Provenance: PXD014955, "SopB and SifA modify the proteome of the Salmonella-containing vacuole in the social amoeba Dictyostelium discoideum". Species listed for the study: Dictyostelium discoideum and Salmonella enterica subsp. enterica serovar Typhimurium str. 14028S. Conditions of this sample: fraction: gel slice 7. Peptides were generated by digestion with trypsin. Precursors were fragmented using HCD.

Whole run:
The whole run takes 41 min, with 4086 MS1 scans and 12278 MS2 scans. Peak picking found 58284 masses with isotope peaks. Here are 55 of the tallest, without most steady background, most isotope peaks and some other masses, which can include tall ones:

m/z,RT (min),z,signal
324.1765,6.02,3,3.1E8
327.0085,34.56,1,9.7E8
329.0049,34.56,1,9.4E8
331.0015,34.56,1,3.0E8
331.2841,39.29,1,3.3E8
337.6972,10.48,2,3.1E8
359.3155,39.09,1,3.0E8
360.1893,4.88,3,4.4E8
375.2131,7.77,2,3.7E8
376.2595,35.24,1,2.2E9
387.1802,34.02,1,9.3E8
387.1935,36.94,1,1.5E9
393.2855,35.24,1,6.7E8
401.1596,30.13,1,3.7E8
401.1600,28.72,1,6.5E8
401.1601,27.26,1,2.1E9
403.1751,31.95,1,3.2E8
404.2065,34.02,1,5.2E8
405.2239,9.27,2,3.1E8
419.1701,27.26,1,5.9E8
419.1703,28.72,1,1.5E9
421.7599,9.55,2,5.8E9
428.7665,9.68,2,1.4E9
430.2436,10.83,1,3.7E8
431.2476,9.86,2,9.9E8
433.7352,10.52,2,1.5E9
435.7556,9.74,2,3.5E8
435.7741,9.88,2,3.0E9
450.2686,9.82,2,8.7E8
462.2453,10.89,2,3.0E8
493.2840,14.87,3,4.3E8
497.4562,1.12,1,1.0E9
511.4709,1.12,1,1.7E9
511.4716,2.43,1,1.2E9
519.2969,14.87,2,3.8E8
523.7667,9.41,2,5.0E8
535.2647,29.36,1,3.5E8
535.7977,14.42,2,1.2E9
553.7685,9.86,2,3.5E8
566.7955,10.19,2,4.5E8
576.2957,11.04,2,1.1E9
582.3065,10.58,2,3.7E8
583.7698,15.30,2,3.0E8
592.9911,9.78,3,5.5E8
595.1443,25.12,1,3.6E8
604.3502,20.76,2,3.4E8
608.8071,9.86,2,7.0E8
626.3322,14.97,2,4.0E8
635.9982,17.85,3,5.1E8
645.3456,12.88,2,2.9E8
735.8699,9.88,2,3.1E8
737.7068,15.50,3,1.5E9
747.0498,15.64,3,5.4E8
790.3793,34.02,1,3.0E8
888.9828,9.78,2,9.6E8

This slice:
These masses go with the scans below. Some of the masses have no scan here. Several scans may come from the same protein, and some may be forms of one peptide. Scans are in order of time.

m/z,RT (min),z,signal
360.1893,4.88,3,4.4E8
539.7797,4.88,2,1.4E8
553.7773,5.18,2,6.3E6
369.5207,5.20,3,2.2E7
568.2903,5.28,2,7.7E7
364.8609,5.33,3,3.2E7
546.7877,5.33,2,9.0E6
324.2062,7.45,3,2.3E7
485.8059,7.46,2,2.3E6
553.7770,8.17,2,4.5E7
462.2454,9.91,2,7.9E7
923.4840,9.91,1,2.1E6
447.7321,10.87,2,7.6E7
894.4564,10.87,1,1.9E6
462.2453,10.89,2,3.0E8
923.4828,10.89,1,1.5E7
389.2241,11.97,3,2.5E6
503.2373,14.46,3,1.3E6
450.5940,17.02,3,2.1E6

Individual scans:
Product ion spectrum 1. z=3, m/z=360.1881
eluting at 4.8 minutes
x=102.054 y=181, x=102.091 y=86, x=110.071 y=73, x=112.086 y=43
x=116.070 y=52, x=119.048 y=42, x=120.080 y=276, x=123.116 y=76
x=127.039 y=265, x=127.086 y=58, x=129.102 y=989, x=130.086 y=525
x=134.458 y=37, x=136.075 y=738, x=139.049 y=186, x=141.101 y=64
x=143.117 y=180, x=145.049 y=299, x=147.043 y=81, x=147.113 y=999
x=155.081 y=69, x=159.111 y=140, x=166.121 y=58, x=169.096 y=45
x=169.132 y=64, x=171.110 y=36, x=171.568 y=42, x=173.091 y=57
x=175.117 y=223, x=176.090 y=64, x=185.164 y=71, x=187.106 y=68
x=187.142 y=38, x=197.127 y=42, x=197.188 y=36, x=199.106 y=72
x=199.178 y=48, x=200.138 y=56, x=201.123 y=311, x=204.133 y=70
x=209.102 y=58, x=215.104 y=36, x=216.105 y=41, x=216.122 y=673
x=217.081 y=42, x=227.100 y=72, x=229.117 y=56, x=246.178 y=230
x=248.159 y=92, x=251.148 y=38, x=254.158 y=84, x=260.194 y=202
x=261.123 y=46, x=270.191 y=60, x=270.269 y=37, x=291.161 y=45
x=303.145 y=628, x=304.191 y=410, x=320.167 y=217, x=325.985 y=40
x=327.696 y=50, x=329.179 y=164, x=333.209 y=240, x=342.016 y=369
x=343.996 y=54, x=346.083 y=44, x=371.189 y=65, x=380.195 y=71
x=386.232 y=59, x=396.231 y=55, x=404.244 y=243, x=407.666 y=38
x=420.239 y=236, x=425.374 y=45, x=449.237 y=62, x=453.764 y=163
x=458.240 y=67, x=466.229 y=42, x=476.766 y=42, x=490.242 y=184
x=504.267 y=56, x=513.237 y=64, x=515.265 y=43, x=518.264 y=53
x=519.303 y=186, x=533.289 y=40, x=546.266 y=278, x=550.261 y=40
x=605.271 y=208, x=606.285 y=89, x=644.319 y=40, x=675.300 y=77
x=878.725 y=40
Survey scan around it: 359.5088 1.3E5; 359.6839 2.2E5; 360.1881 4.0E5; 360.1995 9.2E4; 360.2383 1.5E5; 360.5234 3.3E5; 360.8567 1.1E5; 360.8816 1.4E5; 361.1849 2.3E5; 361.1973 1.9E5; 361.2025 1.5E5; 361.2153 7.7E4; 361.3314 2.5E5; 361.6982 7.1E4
Fragment annotation: 147.113 y1+ +K, 246.178 y2+ +V, 333.209 y3+ +S, 404.244 y4+ +A, 533.289 y5+ +E, 380.195 y7++ +PE, 458.240 y8++ +R, 320.167 b2+ +YR, 546.266 b4+ +PE, 675.300 b5+ +E, 129.102 y1-H2O+, 130.086 y1-NH3+, 386.232 y4-H2O+, 644.319 y6-H2O+, 371.189 y7-H2O++, 449.237 y8-H2O++, 303.145 b2-NH3+, 518.264 a4+, 102.054 Imm-E, 112.086 Imm-R-NH3, 136.075 Imm-Y
Proposed peptides:
1. YRPEEASVK (99%)
From: Large ribosomal subunit protein eL8 (rpl7a, Q54ZD1)

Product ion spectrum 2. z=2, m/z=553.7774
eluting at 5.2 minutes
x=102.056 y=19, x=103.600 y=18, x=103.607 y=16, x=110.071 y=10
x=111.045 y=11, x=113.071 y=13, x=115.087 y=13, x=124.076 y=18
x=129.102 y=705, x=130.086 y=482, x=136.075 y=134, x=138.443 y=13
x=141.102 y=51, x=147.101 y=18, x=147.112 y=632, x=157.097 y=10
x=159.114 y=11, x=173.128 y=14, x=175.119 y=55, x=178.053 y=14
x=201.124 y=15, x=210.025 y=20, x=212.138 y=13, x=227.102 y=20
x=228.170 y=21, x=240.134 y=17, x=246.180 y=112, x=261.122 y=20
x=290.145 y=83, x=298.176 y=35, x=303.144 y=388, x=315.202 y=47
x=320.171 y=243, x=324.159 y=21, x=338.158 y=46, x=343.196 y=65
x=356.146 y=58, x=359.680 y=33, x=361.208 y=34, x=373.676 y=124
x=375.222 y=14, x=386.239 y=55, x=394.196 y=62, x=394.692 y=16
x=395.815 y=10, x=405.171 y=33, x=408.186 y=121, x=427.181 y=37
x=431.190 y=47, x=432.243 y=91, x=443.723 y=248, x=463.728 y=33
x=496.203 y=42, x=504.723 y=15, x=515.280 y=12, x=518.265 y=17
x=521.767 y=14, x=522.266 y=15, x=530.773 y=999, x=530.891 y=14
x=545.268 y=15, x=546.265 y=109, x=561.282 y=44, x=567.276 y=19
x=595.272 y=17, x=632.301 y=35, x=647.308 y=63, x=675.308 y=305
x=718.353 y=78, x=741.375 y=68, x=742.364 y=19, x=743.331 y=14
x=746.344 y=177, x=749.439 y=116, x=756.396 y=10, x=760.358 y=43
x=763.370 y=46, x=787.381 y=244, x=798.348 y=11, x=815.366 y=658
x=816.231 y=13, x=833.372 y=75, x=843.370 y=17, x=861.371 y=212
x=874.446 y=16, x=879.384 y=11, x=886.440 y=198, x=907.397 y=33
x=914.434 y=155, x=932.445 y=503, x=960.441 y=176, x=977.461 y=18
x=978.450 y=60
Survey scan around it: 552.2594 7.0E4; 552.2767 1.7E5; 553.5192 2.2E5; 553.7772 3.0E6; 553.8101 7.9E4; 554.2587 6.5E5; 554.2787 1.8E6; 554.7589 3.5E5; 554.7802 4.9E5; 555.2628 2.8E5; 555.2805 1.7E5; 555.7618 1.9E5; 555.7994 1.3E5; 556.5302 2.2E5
Relative to scan 1, this peptide measures about 28.00 Da heavier. The peaks in common include that scan's b2+, b4+, b5+, y1+ and y2+. Moved by the same mass, divided by the ion's charge: that scan's y3+ to 361.208, y4+ to 432.243, y5+ to 561.282, y7++ to 394.196.
Fragment annotation: 147.112 y1+ +K, 246.180 y2+ +V, 361.208 y3+ +S(fo), 432.243 y4+ +A, 561.282 y5+ +E, 787.381 y7+ +PE, 394.196 y7++, 320.171 b2+ +YR, 546.265 b4+ +PE, 675.308 b5+ +E, 338.158 b5++, 746.344 b6+ +A, 373.676 b6++, 861.371 b7+ +S(fo), 431.190 b7++, 960.441 b8+ +V, 129.102 y1-H2O+, 130.086 y1-NH3+, 228.170 y2-H2O+, 343.196 y3-H2O+, 463.728 y8-NH3++, 303.144 b2-NH3+, 647.308 a5+, 718.353 a6+, 833.372 a7+, 932.445 a8+, 545.268 precursor-NH3++, 227.102 internal-PE, 356.146 internal-PEE, 427.181 internal-PEEA, 102.056 Imm-E, 136.075 Imm-Y
Proposed peptides:
1. YRPEEAS(fo)VK (90%)
From: Large ribosomal subunit protein eL8 (rpl7a, Q54ZD1)

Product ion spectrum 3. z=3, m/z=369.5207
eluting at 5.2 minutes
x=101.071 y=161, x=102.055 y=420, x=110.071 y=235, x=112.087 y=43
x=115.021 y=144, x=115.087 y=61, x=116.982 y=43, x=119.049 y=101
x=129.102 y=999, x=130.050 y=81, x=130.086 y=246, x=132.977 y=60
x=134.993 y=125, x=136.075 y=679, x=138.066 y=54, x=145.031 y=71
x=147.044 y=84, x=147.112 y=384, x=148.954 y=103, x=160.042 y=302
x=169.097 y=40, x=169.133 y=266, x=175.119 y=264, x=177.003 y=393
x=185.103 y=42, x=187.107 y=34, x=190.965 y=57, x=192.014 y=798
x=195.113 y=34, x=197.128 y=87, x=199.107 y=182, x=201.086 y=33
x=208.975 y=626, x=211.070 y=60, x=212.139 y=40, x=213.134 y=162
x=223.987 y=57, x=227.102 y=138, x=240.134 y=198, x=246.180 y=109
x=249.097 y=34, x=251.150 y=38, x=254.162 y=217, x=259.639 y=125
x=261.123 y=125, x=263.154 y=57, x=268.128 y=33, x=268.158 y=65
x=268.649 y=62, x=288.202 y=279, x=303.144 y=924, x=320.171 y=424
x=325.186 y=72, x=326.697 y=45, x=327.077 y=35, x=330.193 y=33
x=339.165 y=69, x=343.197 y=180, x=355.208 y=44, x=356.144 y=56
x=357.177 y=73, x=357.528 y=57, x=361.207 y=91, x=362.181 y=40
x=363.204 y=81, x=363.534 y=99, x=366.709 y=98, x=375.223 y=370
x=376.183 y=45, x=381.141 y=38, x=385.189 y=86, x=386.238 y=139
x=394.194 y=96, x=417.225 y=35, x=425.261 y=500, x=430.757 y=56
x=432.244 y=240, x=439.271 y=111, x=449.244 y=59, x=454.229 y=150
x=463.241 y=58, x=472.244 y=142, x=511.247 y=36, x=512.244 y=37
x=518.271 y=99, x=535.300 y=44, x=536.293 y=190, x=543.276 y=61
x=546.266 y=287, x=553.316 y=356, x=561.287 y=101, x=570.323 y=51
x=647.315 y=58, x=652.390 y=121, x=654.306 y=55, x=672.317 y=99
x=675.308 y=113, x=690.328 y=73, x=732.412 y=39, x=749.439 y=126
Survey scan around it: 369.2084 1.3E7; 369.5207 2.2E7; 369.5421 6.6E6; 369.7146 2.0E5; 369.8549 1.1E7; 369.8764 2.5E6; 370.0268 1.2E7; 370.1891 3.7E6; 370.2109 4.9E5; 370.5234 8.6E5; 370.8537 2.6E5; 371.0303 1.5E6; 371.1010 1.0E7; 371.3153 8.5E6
Same neutral mass as scan 2, in a different charge state and at about the same time. Shared peaks include that scan's b4+, b5+, y1+, y2+, y3+, y4+, y5+ and y7++.
Fragment annotation: 147.112 y1+ +K, 246.180 y2+ +V, 361.207 y3+ +S(fo), 432.244 y4+ +A, 561.287 y5+ +E, 690.328 y6+ +E, 394.194 y7++ +P, 472.244 y8++ +R, 320.171 b2+ +YR, 417.225 b3+ +P, 546.266 b4+ +E, 675.308 b5+ +E, 129.102 y1-H2O+, 130.086 y1-NH3+, 343.197 y3-H2O+, 543.276 y5-H2O+, 672.317 y6-H2O+, 385.189 y7-H2O++, 463.241 y8-H2O++, 303.144 b2-NH3+, 518.271 a4+, 647.315 a5+, 356.144 internal-PEE, 512.244 internal-RPEE, 102.055 Imm-E, 112.087 Imm-R-NH3, 136.075 Imm-Y
Proposed peptides:
1. YRPEEAS(fo)VK (90%)
From: Large ribosomal subunit protein eL8 (rpl7a, Q54ZD1)

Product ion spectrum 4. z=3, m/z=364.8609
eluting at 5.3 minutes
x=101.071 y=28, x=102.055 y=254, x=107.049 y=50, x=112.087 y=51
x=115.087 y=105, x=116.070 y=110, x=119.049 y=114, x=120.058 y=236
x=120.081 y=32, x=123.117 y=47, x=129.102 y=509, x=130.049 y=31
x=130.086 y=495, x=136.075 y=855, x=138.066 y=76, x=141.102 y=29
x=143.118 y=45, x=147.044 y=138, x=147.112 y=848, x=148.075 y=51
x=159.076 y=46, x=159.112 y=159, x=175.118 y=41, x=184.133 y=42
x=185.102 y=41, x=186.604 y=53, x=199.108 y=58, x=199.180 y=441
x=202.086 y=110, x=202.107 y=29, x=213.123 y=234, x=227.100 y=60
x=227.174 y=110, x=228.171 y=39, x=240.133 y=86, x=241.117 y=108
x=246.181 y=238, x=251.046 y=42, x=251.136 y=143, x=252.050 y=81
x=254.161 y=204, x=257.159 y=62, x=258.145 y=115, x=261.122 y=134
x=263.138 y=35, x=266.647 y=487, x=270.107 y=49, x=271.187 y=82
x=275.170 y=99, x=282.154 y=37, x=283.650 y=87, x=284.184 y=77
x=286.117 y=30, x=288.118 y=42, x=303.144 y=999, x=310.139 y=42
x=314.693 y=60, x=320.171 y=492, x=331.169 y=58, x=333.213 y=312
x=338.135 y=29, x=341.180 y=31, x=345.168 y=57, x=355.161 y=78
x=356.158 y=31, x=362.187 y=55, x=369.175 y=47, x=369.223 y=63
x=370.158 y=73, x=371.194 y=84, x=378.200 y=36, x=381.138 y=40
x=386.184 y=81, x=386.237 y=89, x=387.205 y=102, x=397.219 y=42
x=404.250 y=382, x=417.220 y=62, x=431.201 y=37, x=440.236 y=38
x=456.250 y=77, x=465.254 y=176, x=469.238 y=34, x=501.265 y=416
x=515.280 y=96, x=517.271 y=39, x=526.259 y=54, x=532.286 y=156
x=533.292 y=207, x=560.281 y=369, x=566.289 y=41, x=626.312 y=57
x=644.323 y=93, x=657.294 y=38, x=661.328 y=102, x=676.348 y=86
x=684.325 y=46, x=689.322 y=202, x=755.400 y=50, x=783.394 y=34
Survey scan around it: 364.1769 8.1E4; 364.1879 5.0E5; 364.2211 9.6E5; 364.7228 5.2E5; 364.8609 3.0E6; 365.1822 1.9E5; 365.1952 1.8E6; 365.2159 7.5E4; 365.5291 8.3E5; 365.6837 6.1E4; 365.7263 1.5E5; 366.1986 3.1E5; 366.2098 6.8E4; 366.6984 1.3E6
Compared with scan 1, this peptide measures about 14.02 Da heavier. Shared peaks include scan 1's b2+, y1+, y2+, y3+, y4+ and y5+. Shifted by that mass, divided by the ion's charge: scan 1's b4+ to 560.281, b5+ to 689.322, y7++ to 387.205, y8++ to 465.254.
Fragment annotation: 147.112 y1+ +K, 246.181 y2+ +V, 333.213 y3+ +S, 404.250 y4+ +A, 533.292 y5+ +E, 676.348 y6+ +E(me), 387.205 y7++ +P, 465.254 y8++ +R, 320.171 b2+ +YR, 417.220 b3+ +P, 560.281 b4+ +E(me), 689.322 b5+ +E, 345.168 b5++, 129.102 y1-H2O+, 130.086 y1-NH3+, 228.171 y2-H2O+, 386.237 y4-H2O+, 515.280 y5-H2O+, 258.145 y5-H2O++, 378.200 y7-H2O++, 456.250 y8-H2O++, 303.144 b2-NH3+, 532.286 a4+, 661.328 a5+, 159.076 internal-AS, 213.123 internal-PE(me)-CO, 241.117 internal-PE(me), 254.161 internal-RP, 270.107 internal-EAS-H2O, 288.118 internal-EAS, 370.158 internal-PE(me)E, 397.219 internal-RPE(me), 526.259 internal-RPE(me)E, 102.055 Imm-E, 112.087 Imm-R-NH3, 136.075 Imm-Y
Proposed peptides:
1. YRPE(me)EASVK (90%)
From: Large ribosomal subunit protein eL8 (rpl7a, Q54ZD1)

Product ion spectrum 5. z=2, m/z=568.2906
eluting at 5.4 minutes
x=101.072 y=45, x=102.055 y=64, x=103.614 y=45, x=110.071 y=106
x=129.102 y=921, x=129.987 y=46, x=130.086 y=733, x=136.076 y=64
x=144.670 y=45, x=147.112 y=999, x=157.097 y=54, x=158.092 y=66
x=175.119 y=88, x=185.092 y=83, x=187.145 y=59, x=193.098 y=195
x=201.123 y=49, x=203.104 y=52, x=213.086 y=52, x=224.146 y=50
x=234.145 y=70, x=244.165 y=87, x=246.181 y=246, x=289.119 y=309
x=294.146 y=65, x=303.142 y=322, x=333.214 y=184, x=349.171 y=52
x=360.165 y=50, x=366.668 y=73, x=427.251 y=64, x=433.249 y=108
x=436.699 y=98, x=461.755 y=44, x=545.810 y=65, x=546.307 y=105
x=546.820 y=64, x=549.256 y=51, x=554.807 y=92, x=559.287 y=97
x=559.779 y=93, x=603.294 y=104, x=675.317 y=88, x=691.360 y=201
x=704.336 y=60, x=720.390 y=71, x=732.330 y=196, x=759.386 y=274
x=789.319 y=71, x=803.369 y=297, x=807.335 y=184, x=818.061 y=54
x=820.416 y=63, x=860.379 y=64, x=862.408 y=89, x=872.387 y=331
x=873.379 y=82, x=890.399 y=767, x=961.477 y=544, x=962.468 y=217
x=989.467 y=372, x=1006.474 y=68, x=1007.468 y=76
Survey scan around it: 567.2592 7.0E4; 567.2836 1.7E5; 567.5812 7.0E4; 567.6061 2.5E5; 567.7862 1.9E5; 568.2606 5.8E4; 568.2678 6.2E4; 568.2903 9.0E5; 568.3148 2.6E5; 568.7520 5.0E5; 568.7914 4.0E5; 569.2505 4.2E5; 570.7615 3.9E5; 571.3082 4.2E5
Relative to scan 1, the neutral mass is about 57.02 Da heavier. The peaks in common include that scan's y1+, y2+ and y3+. Shifted by that mass: that scan's b5+ to 732.330.
Fragment annotation: 147.112 y1+ +K, 246.181 y2+ +V, 333.214 y3+ +S, 759.386 y7+, 732.330 b5+, 366.668 b5++, 803.369 b6+ +A, 890.399 b7+ +S, 989.467 b8+ +V, 129.102 y1-H2O+, 130.086 y1-NH3+, 360.165 b2-NH3+, 872.387 b7-H2O+, 873.379 b7-NH3+, 436.699 b7-H2O++, 193.098 a1+, 704.336 a5+, 862.408 a7+, 961.477 a8+, 559.287 precursor-H2O++, 559.779 precursor-NH3++, 102.055 Imm-E, 136.076 Imm-Y
Proposed peptides:
1. (cam)-YRPEEASVK (70%)
From: Large ribosomal subunit protein eL8 (rpl7a, Q54ZD1), if the peptide is right

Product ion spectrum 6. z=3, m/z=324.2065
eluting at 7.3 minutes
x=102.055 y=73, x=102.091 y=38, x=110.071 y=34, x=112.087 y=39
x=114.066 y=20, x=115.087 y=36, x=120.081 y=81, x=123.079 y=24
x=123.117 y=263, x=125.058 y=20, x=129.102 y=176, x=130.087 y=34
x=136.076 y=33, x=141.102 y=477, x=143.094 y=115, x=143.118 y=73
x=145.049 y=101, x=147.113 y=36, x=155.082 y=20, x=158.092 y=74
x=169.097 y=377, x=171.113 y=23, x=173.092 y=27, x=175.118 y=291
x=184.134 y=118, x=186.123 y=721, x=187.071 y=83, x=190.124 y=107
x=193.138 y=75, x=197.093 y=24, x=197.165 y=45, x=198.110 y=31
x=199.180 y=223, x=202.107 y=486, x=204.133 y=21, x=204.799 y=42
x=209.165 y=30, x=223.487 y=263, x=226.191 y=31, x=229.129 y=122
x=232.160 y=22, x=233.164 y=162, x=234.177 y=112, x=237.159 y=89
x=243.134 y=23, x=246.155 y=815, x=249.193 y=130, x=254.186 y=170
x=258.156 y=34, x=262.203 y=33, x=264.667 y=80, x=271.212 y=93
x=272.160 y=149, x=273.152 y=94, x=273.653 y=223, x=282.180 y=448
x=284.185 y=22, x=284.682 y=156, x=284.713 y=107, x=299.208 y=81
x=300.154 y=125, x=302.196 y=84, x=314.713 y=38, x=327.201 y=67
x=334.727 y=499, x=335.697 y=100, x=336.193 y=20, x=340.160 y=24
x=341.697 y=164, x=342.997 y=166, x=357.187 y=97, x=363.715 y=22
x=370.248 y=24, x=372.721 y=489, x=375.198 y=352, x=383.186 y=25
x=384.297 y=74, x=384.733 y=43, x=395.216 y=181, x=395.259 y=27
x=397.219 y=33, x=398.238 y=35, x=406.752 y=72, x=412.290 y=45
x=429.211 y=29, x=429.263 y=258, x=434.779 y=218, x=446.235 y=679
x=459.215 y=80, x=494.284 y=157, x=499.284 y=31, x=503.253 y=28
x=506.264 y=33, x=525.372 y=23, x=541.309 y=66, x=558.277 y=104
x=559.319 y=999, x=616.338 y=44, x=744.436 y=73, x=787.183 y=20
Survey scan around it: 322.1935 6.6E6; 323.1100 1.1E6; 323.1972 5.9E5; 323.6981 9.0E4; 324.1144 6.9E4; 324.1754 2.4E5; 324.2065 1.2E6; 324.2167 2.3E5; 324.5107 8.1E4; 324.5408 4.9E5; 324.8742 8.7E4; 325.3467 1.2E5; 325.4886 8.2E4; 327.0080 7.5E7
Fragment annotation: 175.118 y1+ +R, 246.155 y2+ +A, 375.198 y3+ +E, 446.235 y4+ +A, 559.319 y5+ +I, 744.436 y6+ +K(cam), 372.721 y6++, 429.263 y7++ +L, 412.290 b3+ +LLK(cam), 525.372 b4+ +I, 158.092 y1-NH3+, 229.129 y2-NH3+, 357.187 y3-H2O+, 429.211 y4-NH3+, 541.309 y5-H2O+, 363.715 y6-H2O++, 209.165 b2-H2O+, 254.186 b4-H2O++, 199.180 a2+, 384.297 a3+, 499.284 internal-K(cam)IAE, 102.055 Imm-E, 112.087 Imm-R-NH3
Proposed peptides:
1. LLK(cam)IAEAR (90%)
From: Large ribosomal subunit protein eL8 (rpl7a, Q54ZD1)

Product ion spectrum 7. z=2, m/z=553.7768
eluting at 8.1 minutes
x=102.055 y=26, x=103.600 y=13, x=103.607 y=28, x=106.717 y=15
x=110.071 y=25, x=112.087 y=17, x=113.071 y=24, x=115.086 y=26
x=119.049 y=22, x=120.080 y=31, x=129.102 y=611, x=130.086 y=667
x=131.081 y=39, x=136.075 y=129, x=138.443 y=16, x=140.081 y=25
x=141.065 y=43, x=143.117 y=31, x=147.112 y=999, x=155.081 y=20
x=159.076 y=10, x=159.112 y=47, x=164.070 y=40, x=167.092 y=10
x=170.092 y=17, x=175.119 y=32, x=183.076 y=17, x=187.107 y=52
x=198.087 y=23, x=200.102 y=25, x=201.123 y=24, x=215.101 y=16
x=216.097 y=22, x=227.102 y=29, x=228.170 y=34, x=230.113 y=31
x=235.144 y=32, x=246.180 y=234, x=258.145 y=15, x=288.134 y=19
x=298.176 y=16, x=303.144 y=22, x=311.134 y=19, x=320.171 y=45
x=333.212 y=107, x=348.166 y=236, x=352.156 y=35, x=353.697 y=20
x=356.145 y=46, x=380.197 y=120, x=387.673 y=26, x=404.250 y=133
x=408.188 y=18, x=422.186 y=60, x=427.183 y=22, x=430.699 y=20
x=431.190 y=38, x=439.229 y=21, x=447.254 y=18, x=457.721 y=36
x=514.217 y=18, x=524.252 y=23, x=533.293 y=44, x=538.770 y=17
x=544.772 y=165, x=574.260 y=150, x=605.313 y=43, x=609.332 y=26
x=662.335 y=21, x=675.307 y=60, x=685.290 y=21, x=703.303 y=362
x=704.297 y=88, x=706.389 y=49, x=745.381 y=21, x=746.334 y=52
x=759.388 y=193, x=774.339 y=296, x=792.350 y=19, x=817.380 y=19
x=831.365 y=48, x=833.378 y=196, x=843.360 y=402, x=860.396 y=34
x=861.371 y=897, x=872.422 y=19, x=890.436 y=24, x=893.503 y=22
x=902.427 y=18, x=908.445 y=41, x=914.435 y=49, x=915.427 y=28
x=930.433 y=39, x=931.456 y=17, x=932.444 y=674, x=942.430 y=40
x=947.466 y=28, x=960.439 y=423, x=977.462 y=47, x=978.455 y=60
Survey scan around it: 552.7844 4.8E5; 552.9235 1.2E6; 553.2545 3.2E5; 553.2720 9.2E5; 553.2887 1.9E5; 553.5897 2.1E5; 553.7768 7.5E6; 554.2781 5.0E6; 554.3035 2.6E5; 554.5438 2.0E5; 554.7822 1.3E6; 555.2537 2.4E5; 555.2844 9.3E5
Same precursor as scan 2, but 3 min later. A modification may sit on another residue here, which would move the fragments between the two sites. The peaks in common include scan 2's b7+, b7++, b8+, y1+ and y2+.
Fragment annotation: 147.112 y1+ +K, 246.180 y2+ +V, 333.212 y3+ +S, 404.250 y4+ +A, 533.293 y5+ +E, 662.335 y6+ +E, 759.388 y7+ +P, 380.197 y7++, 348.166 b2+ +(fo)-YR, 574.260 b4+ +PE, 703.303 b5+ +E, 352.156 b5++, 774.339 b6+ +A, 387.673 b6++, 861.371 b7+ +S, 431.190 b7++, 960.439 b8+ +V, 129.102 y1-H2O+, 130.086 y1-NH3+, 228.170 y2-H2O+, 258.145 y5-H2O++, 685.290 b5-H2O+, 843.360 b7-H2O+, 422.186 b7-H2O++, 942.430 b8-H2O+, 164.070 a1+, 320.171 a2+, 675.307 a5+, 833.378 a7+, 932.444 a8+, 544.772 precursor-H2O++, 131.081 internal-AS-CO, 141.065 internal-AS-H2O, 159.076 internal-AS, 159.112 internal-SV-CO, 187.107 internal-SV, 227.102 internal-PE, 356.145 internal-PEE, 427.183 internal-PEEA, 102.055 Imm-E, 112.087 Imm-R-NH3, 136.075 Imm-Y
Proposed peptides:
1. (fo)-YRPEEASVK (85%)
From: Large ribosomal subunit protein eL8 (rpl7a, Q54ZD1)

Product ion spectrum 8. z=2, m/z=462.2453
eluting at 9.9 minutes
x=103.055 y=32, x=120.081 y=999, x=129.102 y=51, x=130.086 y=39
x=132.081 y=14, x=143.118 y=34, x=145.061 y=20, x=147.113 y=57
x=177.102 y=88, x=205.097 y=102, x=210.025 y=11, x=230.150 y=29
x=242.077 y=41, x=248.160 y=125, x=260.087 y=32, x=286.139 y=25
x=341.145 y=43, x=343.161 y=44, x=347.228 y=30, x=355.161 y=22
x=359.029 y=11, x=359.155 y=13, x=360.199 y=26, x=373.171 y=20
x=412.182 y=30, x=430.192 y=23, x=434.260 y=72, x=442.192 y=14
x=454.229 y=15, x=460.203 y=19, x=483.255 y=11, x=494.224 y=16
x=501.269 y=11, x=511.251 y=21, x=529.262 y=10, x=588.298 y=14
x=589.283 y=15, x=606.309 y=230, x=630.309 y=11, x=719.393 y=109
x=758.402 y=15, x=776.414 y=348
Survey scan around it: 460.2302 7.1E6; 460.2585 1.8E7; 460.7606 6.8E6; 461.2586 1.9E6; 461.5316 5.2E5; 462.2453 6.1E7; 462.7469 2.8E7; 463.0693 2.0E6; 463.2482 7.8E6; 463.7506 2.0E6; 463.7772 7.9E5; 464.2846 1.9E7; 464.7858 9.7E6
Fragment annotation: 147.113 y1+ +K, 248.160 y2+ +T, 347.228 y3+ +V, 434.260 y4+ +S, 606.309 y5+ +D(cam), 719.393 y6+ +I, 360.199 y6++, 776.414 y7+ +G, 205.097 b2+ +FG, 129.102 y1-H2O+, 130.086 y1-NH3+, 230.150 y2-H2O+, 588.298 y5-H2O+, 589.283 y5-NH3+, 758.402 y7-H2O+, 177.102 a2+, 242.077 internal-D(cam)S-H2O, 260.087 internal-D(cam)S, 286.139 internal-ID(cam), 341.145 internal-D(cam)SV-H2O, 343.161 internal-GID(cam), 355.161 internal-ID(cam)S-H2O, 359.155 internal-D(cam)SV, 373.171 internal-ID(cam)S, 430.192 internal-GID(cam)S, 460.203 internal-D(cam)SVT, 120.081 Imm-F
Proposed peptides:
1. FGID(cam)SVTK (90%)
From: Large ribosomal subunit protein eL8 (rpl7a, Q54ZD1)

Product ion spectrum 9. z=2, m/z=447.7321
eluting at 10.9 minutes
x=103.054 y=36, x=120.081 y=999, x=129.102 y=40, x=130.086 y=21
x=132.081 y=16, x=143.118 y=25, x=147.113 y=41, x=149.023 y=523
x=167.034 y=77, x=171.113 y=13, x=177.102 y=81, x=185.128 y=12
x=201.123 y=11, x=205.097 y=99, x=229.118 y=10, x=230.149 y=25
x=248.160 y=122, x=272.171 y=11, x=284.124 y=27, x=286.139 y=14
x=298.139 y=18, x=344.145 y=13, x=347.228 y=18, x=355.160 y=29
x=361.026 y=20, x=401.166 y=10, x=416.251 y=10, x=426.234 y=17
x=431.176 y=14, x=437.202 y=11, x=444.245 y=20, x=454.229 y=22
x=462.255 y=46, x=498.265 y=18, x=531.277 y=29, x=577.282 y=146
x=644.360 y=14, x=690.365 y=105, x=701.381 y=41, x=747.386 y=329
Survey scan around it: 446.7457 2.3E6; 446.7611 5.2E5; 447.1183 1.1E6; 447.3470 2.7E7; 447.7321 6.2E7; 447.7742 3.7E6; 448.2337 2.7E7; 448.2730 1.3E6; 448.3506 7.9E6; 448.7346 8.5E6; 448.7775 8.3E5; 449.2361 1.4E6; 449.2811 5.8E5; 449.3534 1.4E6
Compared with scan 8, this peptide measures about 29.03 Da lighter. Shared peaks include that scan's b2+, y1+, y2+ and y3+. Moved by the same mass: scan 8's y5+ to 577.282, y6+ to 690.365, y7+ to 747.386.
Fragment annotation: 147.113 y1+ +K, 248.160 y2+ +T, 347.228 y3+ +V, 462.255 y4+ +S(fo), 577.282 y5+ +D, 690.365 y6+ +I, 747.386 y7+ +G, 205.097 b2+ +FG, 129.102 y1-H2O+, 130.086 y1-NH3+, 230.149 y2-H2O+, 444.245 y4-H2O+, 177.102 a2+, 143.118 internal-GI-CO, 171.113 internal-GI, 201.123 internal-VT, 229.118 internal-ID, 286.139 internal-GID, 344.145 internal-IDS(fo), 401.166 internal-GIDS(fo), 431.176 internal-DS(fo)VT, 120.081 Imm-F
Proposed peptides:
1. FGIDS(fo)VTK (90%)
From: Large ribosomal subunit protein eL8 (rpl7a, Q54ZD1)

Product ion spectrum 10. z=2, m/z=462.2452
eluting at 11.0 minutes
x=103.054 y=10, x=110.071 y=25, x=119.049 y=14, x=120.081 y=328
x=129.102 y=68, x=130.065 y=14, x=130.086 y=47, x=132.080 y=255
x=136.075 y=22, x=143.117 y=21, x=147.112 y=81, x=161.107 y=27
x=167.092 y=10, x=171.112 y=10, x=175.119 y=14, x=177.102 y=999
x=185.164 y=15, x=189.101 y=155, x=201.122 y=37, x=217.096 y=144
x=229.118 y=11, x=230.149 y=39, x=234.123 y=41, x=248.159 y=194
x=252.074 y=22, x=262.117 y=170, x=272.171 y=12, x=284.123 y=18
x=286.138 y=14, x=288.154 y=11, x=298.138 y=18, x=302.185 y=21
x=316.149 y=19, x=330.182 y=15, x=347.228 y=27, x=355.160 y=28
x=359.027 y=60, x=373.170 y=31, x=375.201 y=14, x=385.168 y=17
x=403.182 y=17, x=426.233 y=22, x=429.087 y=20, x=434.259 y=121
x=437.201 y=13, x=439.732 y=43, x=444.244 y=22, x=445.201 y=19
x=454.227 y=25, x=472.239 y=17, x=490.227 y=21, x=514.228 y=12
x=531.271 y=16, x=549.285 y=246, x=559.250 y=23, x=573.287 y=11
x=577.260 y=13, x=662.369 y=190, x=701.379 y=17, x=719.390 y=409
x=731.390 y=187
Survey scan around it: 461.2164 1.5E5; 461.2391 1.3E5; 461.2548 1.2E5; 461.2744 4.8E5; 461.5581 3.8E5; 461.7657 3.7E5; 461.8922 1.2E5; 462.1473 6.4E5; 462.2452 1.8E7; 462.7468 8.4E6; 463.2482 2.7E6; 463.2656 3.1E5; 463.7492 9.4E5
Same precursor as scan 8. A modification may sit on another residue here, which would move the fragments between the two sites. The peaks in common include scan 8's y1+, y2+, y3+ and y4+.
Fragment annotation: 147.112 y1+ +K, 248.159 y2+ +T, 347.228 y3+ +V, 434.259 y4+ +S, 549.285 y5+ +D, 662.369 y6+ +I, 719.390 y7+ +G, 262.117 b2+ +(cam)-FG, 375.201 b3+ +I, 490.227 b4+ +D, 577.260 b5+ +S, 129.102 y1-H2O+, 130.086 y1-NH3+, 230.149 y2-H2O+, 531.271 y5-H2O+, 701.379 y7-H2O+, 559.250 b5-H2O+, 177.102 a1+, 234.123 a2+, 143.117 internal-GI-CO, 171.112 internal-GI, 201.122 internal-VT, 229.118 internal-ID, 286.138 internal-GID, 288.154 internal-SVT, 298.138 internal-IDS-H2O, 316.149 internal-IDS, 373.170 internal-GIDS, 403.182 internal-DSVT, 120.081 Imm-F
Proposed peptides:
1. (cam)-FGIDSVTK (85%)
From: Large ribosomal subunit protein eL8 (rpl7a, Q54ZD1)

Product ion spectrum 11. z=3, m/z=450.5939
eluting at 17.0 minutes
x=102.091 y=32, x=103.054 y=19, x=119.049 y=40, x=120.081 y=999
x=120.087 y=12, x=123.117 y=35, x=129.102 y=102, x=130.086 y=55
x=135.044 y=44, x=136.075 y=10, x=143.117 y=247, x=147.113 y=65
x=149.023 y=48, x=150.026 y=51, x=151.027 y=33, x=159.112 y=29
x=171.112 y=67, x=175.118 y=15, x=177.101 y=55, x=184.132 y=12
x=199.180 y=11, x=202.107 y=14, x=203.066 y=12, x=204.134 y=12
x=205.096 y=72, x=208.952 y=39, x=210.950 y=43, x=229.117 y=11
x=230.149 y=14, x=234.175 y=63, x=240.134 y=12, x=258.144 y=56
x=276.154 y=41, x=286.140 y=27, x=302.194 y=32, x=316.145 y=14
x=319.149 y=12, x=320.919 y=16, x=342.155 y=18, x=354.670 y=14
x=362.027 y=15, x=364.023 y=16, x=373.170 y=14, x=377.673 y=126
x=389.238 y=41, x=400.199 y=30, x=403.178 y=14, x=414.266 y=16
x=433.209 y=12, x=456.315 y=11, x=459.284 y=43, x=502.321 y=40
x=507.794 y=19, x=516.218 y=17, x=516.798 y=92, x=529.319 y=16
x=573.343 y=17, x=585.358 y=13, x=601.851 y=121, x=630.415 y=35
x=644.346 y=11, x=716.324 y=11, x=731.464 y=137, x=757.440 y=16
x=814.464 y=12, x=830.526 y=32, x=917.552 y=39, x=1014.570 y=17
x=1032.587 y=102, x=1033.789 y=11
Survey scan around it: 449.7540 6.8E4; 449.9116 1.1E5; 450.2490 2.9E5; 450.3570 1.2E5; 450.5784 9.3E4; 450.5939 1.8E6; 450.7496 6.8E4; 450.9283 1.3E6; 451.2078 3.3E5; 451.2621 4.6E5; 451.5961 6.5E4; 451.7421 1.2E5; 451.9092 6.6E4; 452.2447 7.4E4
Compared with scan 8, the neutral mass is about 426.28 Da heavier. Recurring here: that scan's b2+ and y1+. Shifted by that mass, divided by the ion's charge: scan 8's y5+ to 1032.587 (y9+ here), y6++ to 573.343 (y10++ here).
Fragment annotation: 147.113 y1+ +K, 276.154 y2+ +E, 389.238 y3+ +I, 502.321 y4+ +L, 630.415 y5+ +K, 731.464 y6+ +T, 830.526 y7+ +V, 459.284 y8++ +S, 1032.587 y9+ +D, 516.798 y9++, 573.343 y10++ +I, 601.851 y11++ +G, 205.096 b2+ +FG, 433.209 b4+ +ID, 129.102 y1-H2O+, 130.086 y1-NH3+, 258.144 y2-H2O+, 1014.570 y9-H2O+, 507.794 y9-H2O++, 177.101 a2+, 143.117 internal-GI-CO, 171.112 internal-GI, 203.066 internal-DS, 229.117 internal-ID, 230.149 internal-TK, 286.140 internal-GID, 373.170 internal-GIDS, 403.178 internal-DSVT, 456.315 internal-TKLI, 120.081 Imm-F
Proposed peptides:
1. FGIDSVTKLIEK (99%)
From: Large ribosomal subunit protein eL8 (rpl7a, Q54ZD1)

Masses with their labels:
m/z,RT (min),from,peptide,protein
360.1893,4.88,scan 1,YRPEEASVK,rpl7a
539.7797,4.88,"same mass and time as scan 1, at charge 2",YRPEEASVK,rpl7a
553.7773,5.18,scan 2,YRPEEAS(fo)VK,rpl7a
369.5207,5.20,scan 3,YRPEEAS(fo)VK,rpl7a
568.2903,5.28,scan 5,(cam)-YRPEEASVK (uncertain),"rpl7a, if the peptide is right"
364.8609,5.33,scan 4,YRPE(me)EASVK,rpl7a
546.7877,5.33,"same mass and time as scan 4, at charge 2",YRPE(me)EASVK,rpl7a
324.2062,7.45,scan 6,LLK(cam)IAEAR,rpl7a
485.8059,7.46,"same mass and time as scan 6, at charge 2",LLK(cam)IAEAR,rpl7a
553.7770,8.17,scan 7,(fo)-YRPEEASVK,rpl7a
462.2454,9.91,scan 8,FGID(cam)SVTK,rpl7a
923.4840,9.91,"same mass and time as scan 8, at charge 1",FGID(cam)SVTK,rpl7a
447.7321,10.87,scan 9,FGIDS(fo)VTK,rpl7a
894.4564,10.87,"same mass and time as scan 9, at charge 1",FGIDS(fo)VTK,rpl7a
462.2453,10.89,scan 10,(cam)-FGIDSVTK,rpl7a
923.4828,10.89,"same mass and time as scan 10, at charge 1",(cam)-FGIDSVTK,rpl7a
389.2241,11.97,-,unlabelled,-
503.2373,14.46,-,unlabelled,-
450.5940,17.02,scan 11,FGIDSVTKLIEK,rpl7a

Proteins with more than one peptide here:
- Scans 1, 2, 3, 4, 6, 7, 8, 9, 10 and 11: 4 peptides of Large ribosomal subunit protein eL8 (rpl7a, Q54ZD1). These scans cover residues 117-125, 129-136 and 157-168 of its 285 residues. Scan 5 may belong here too.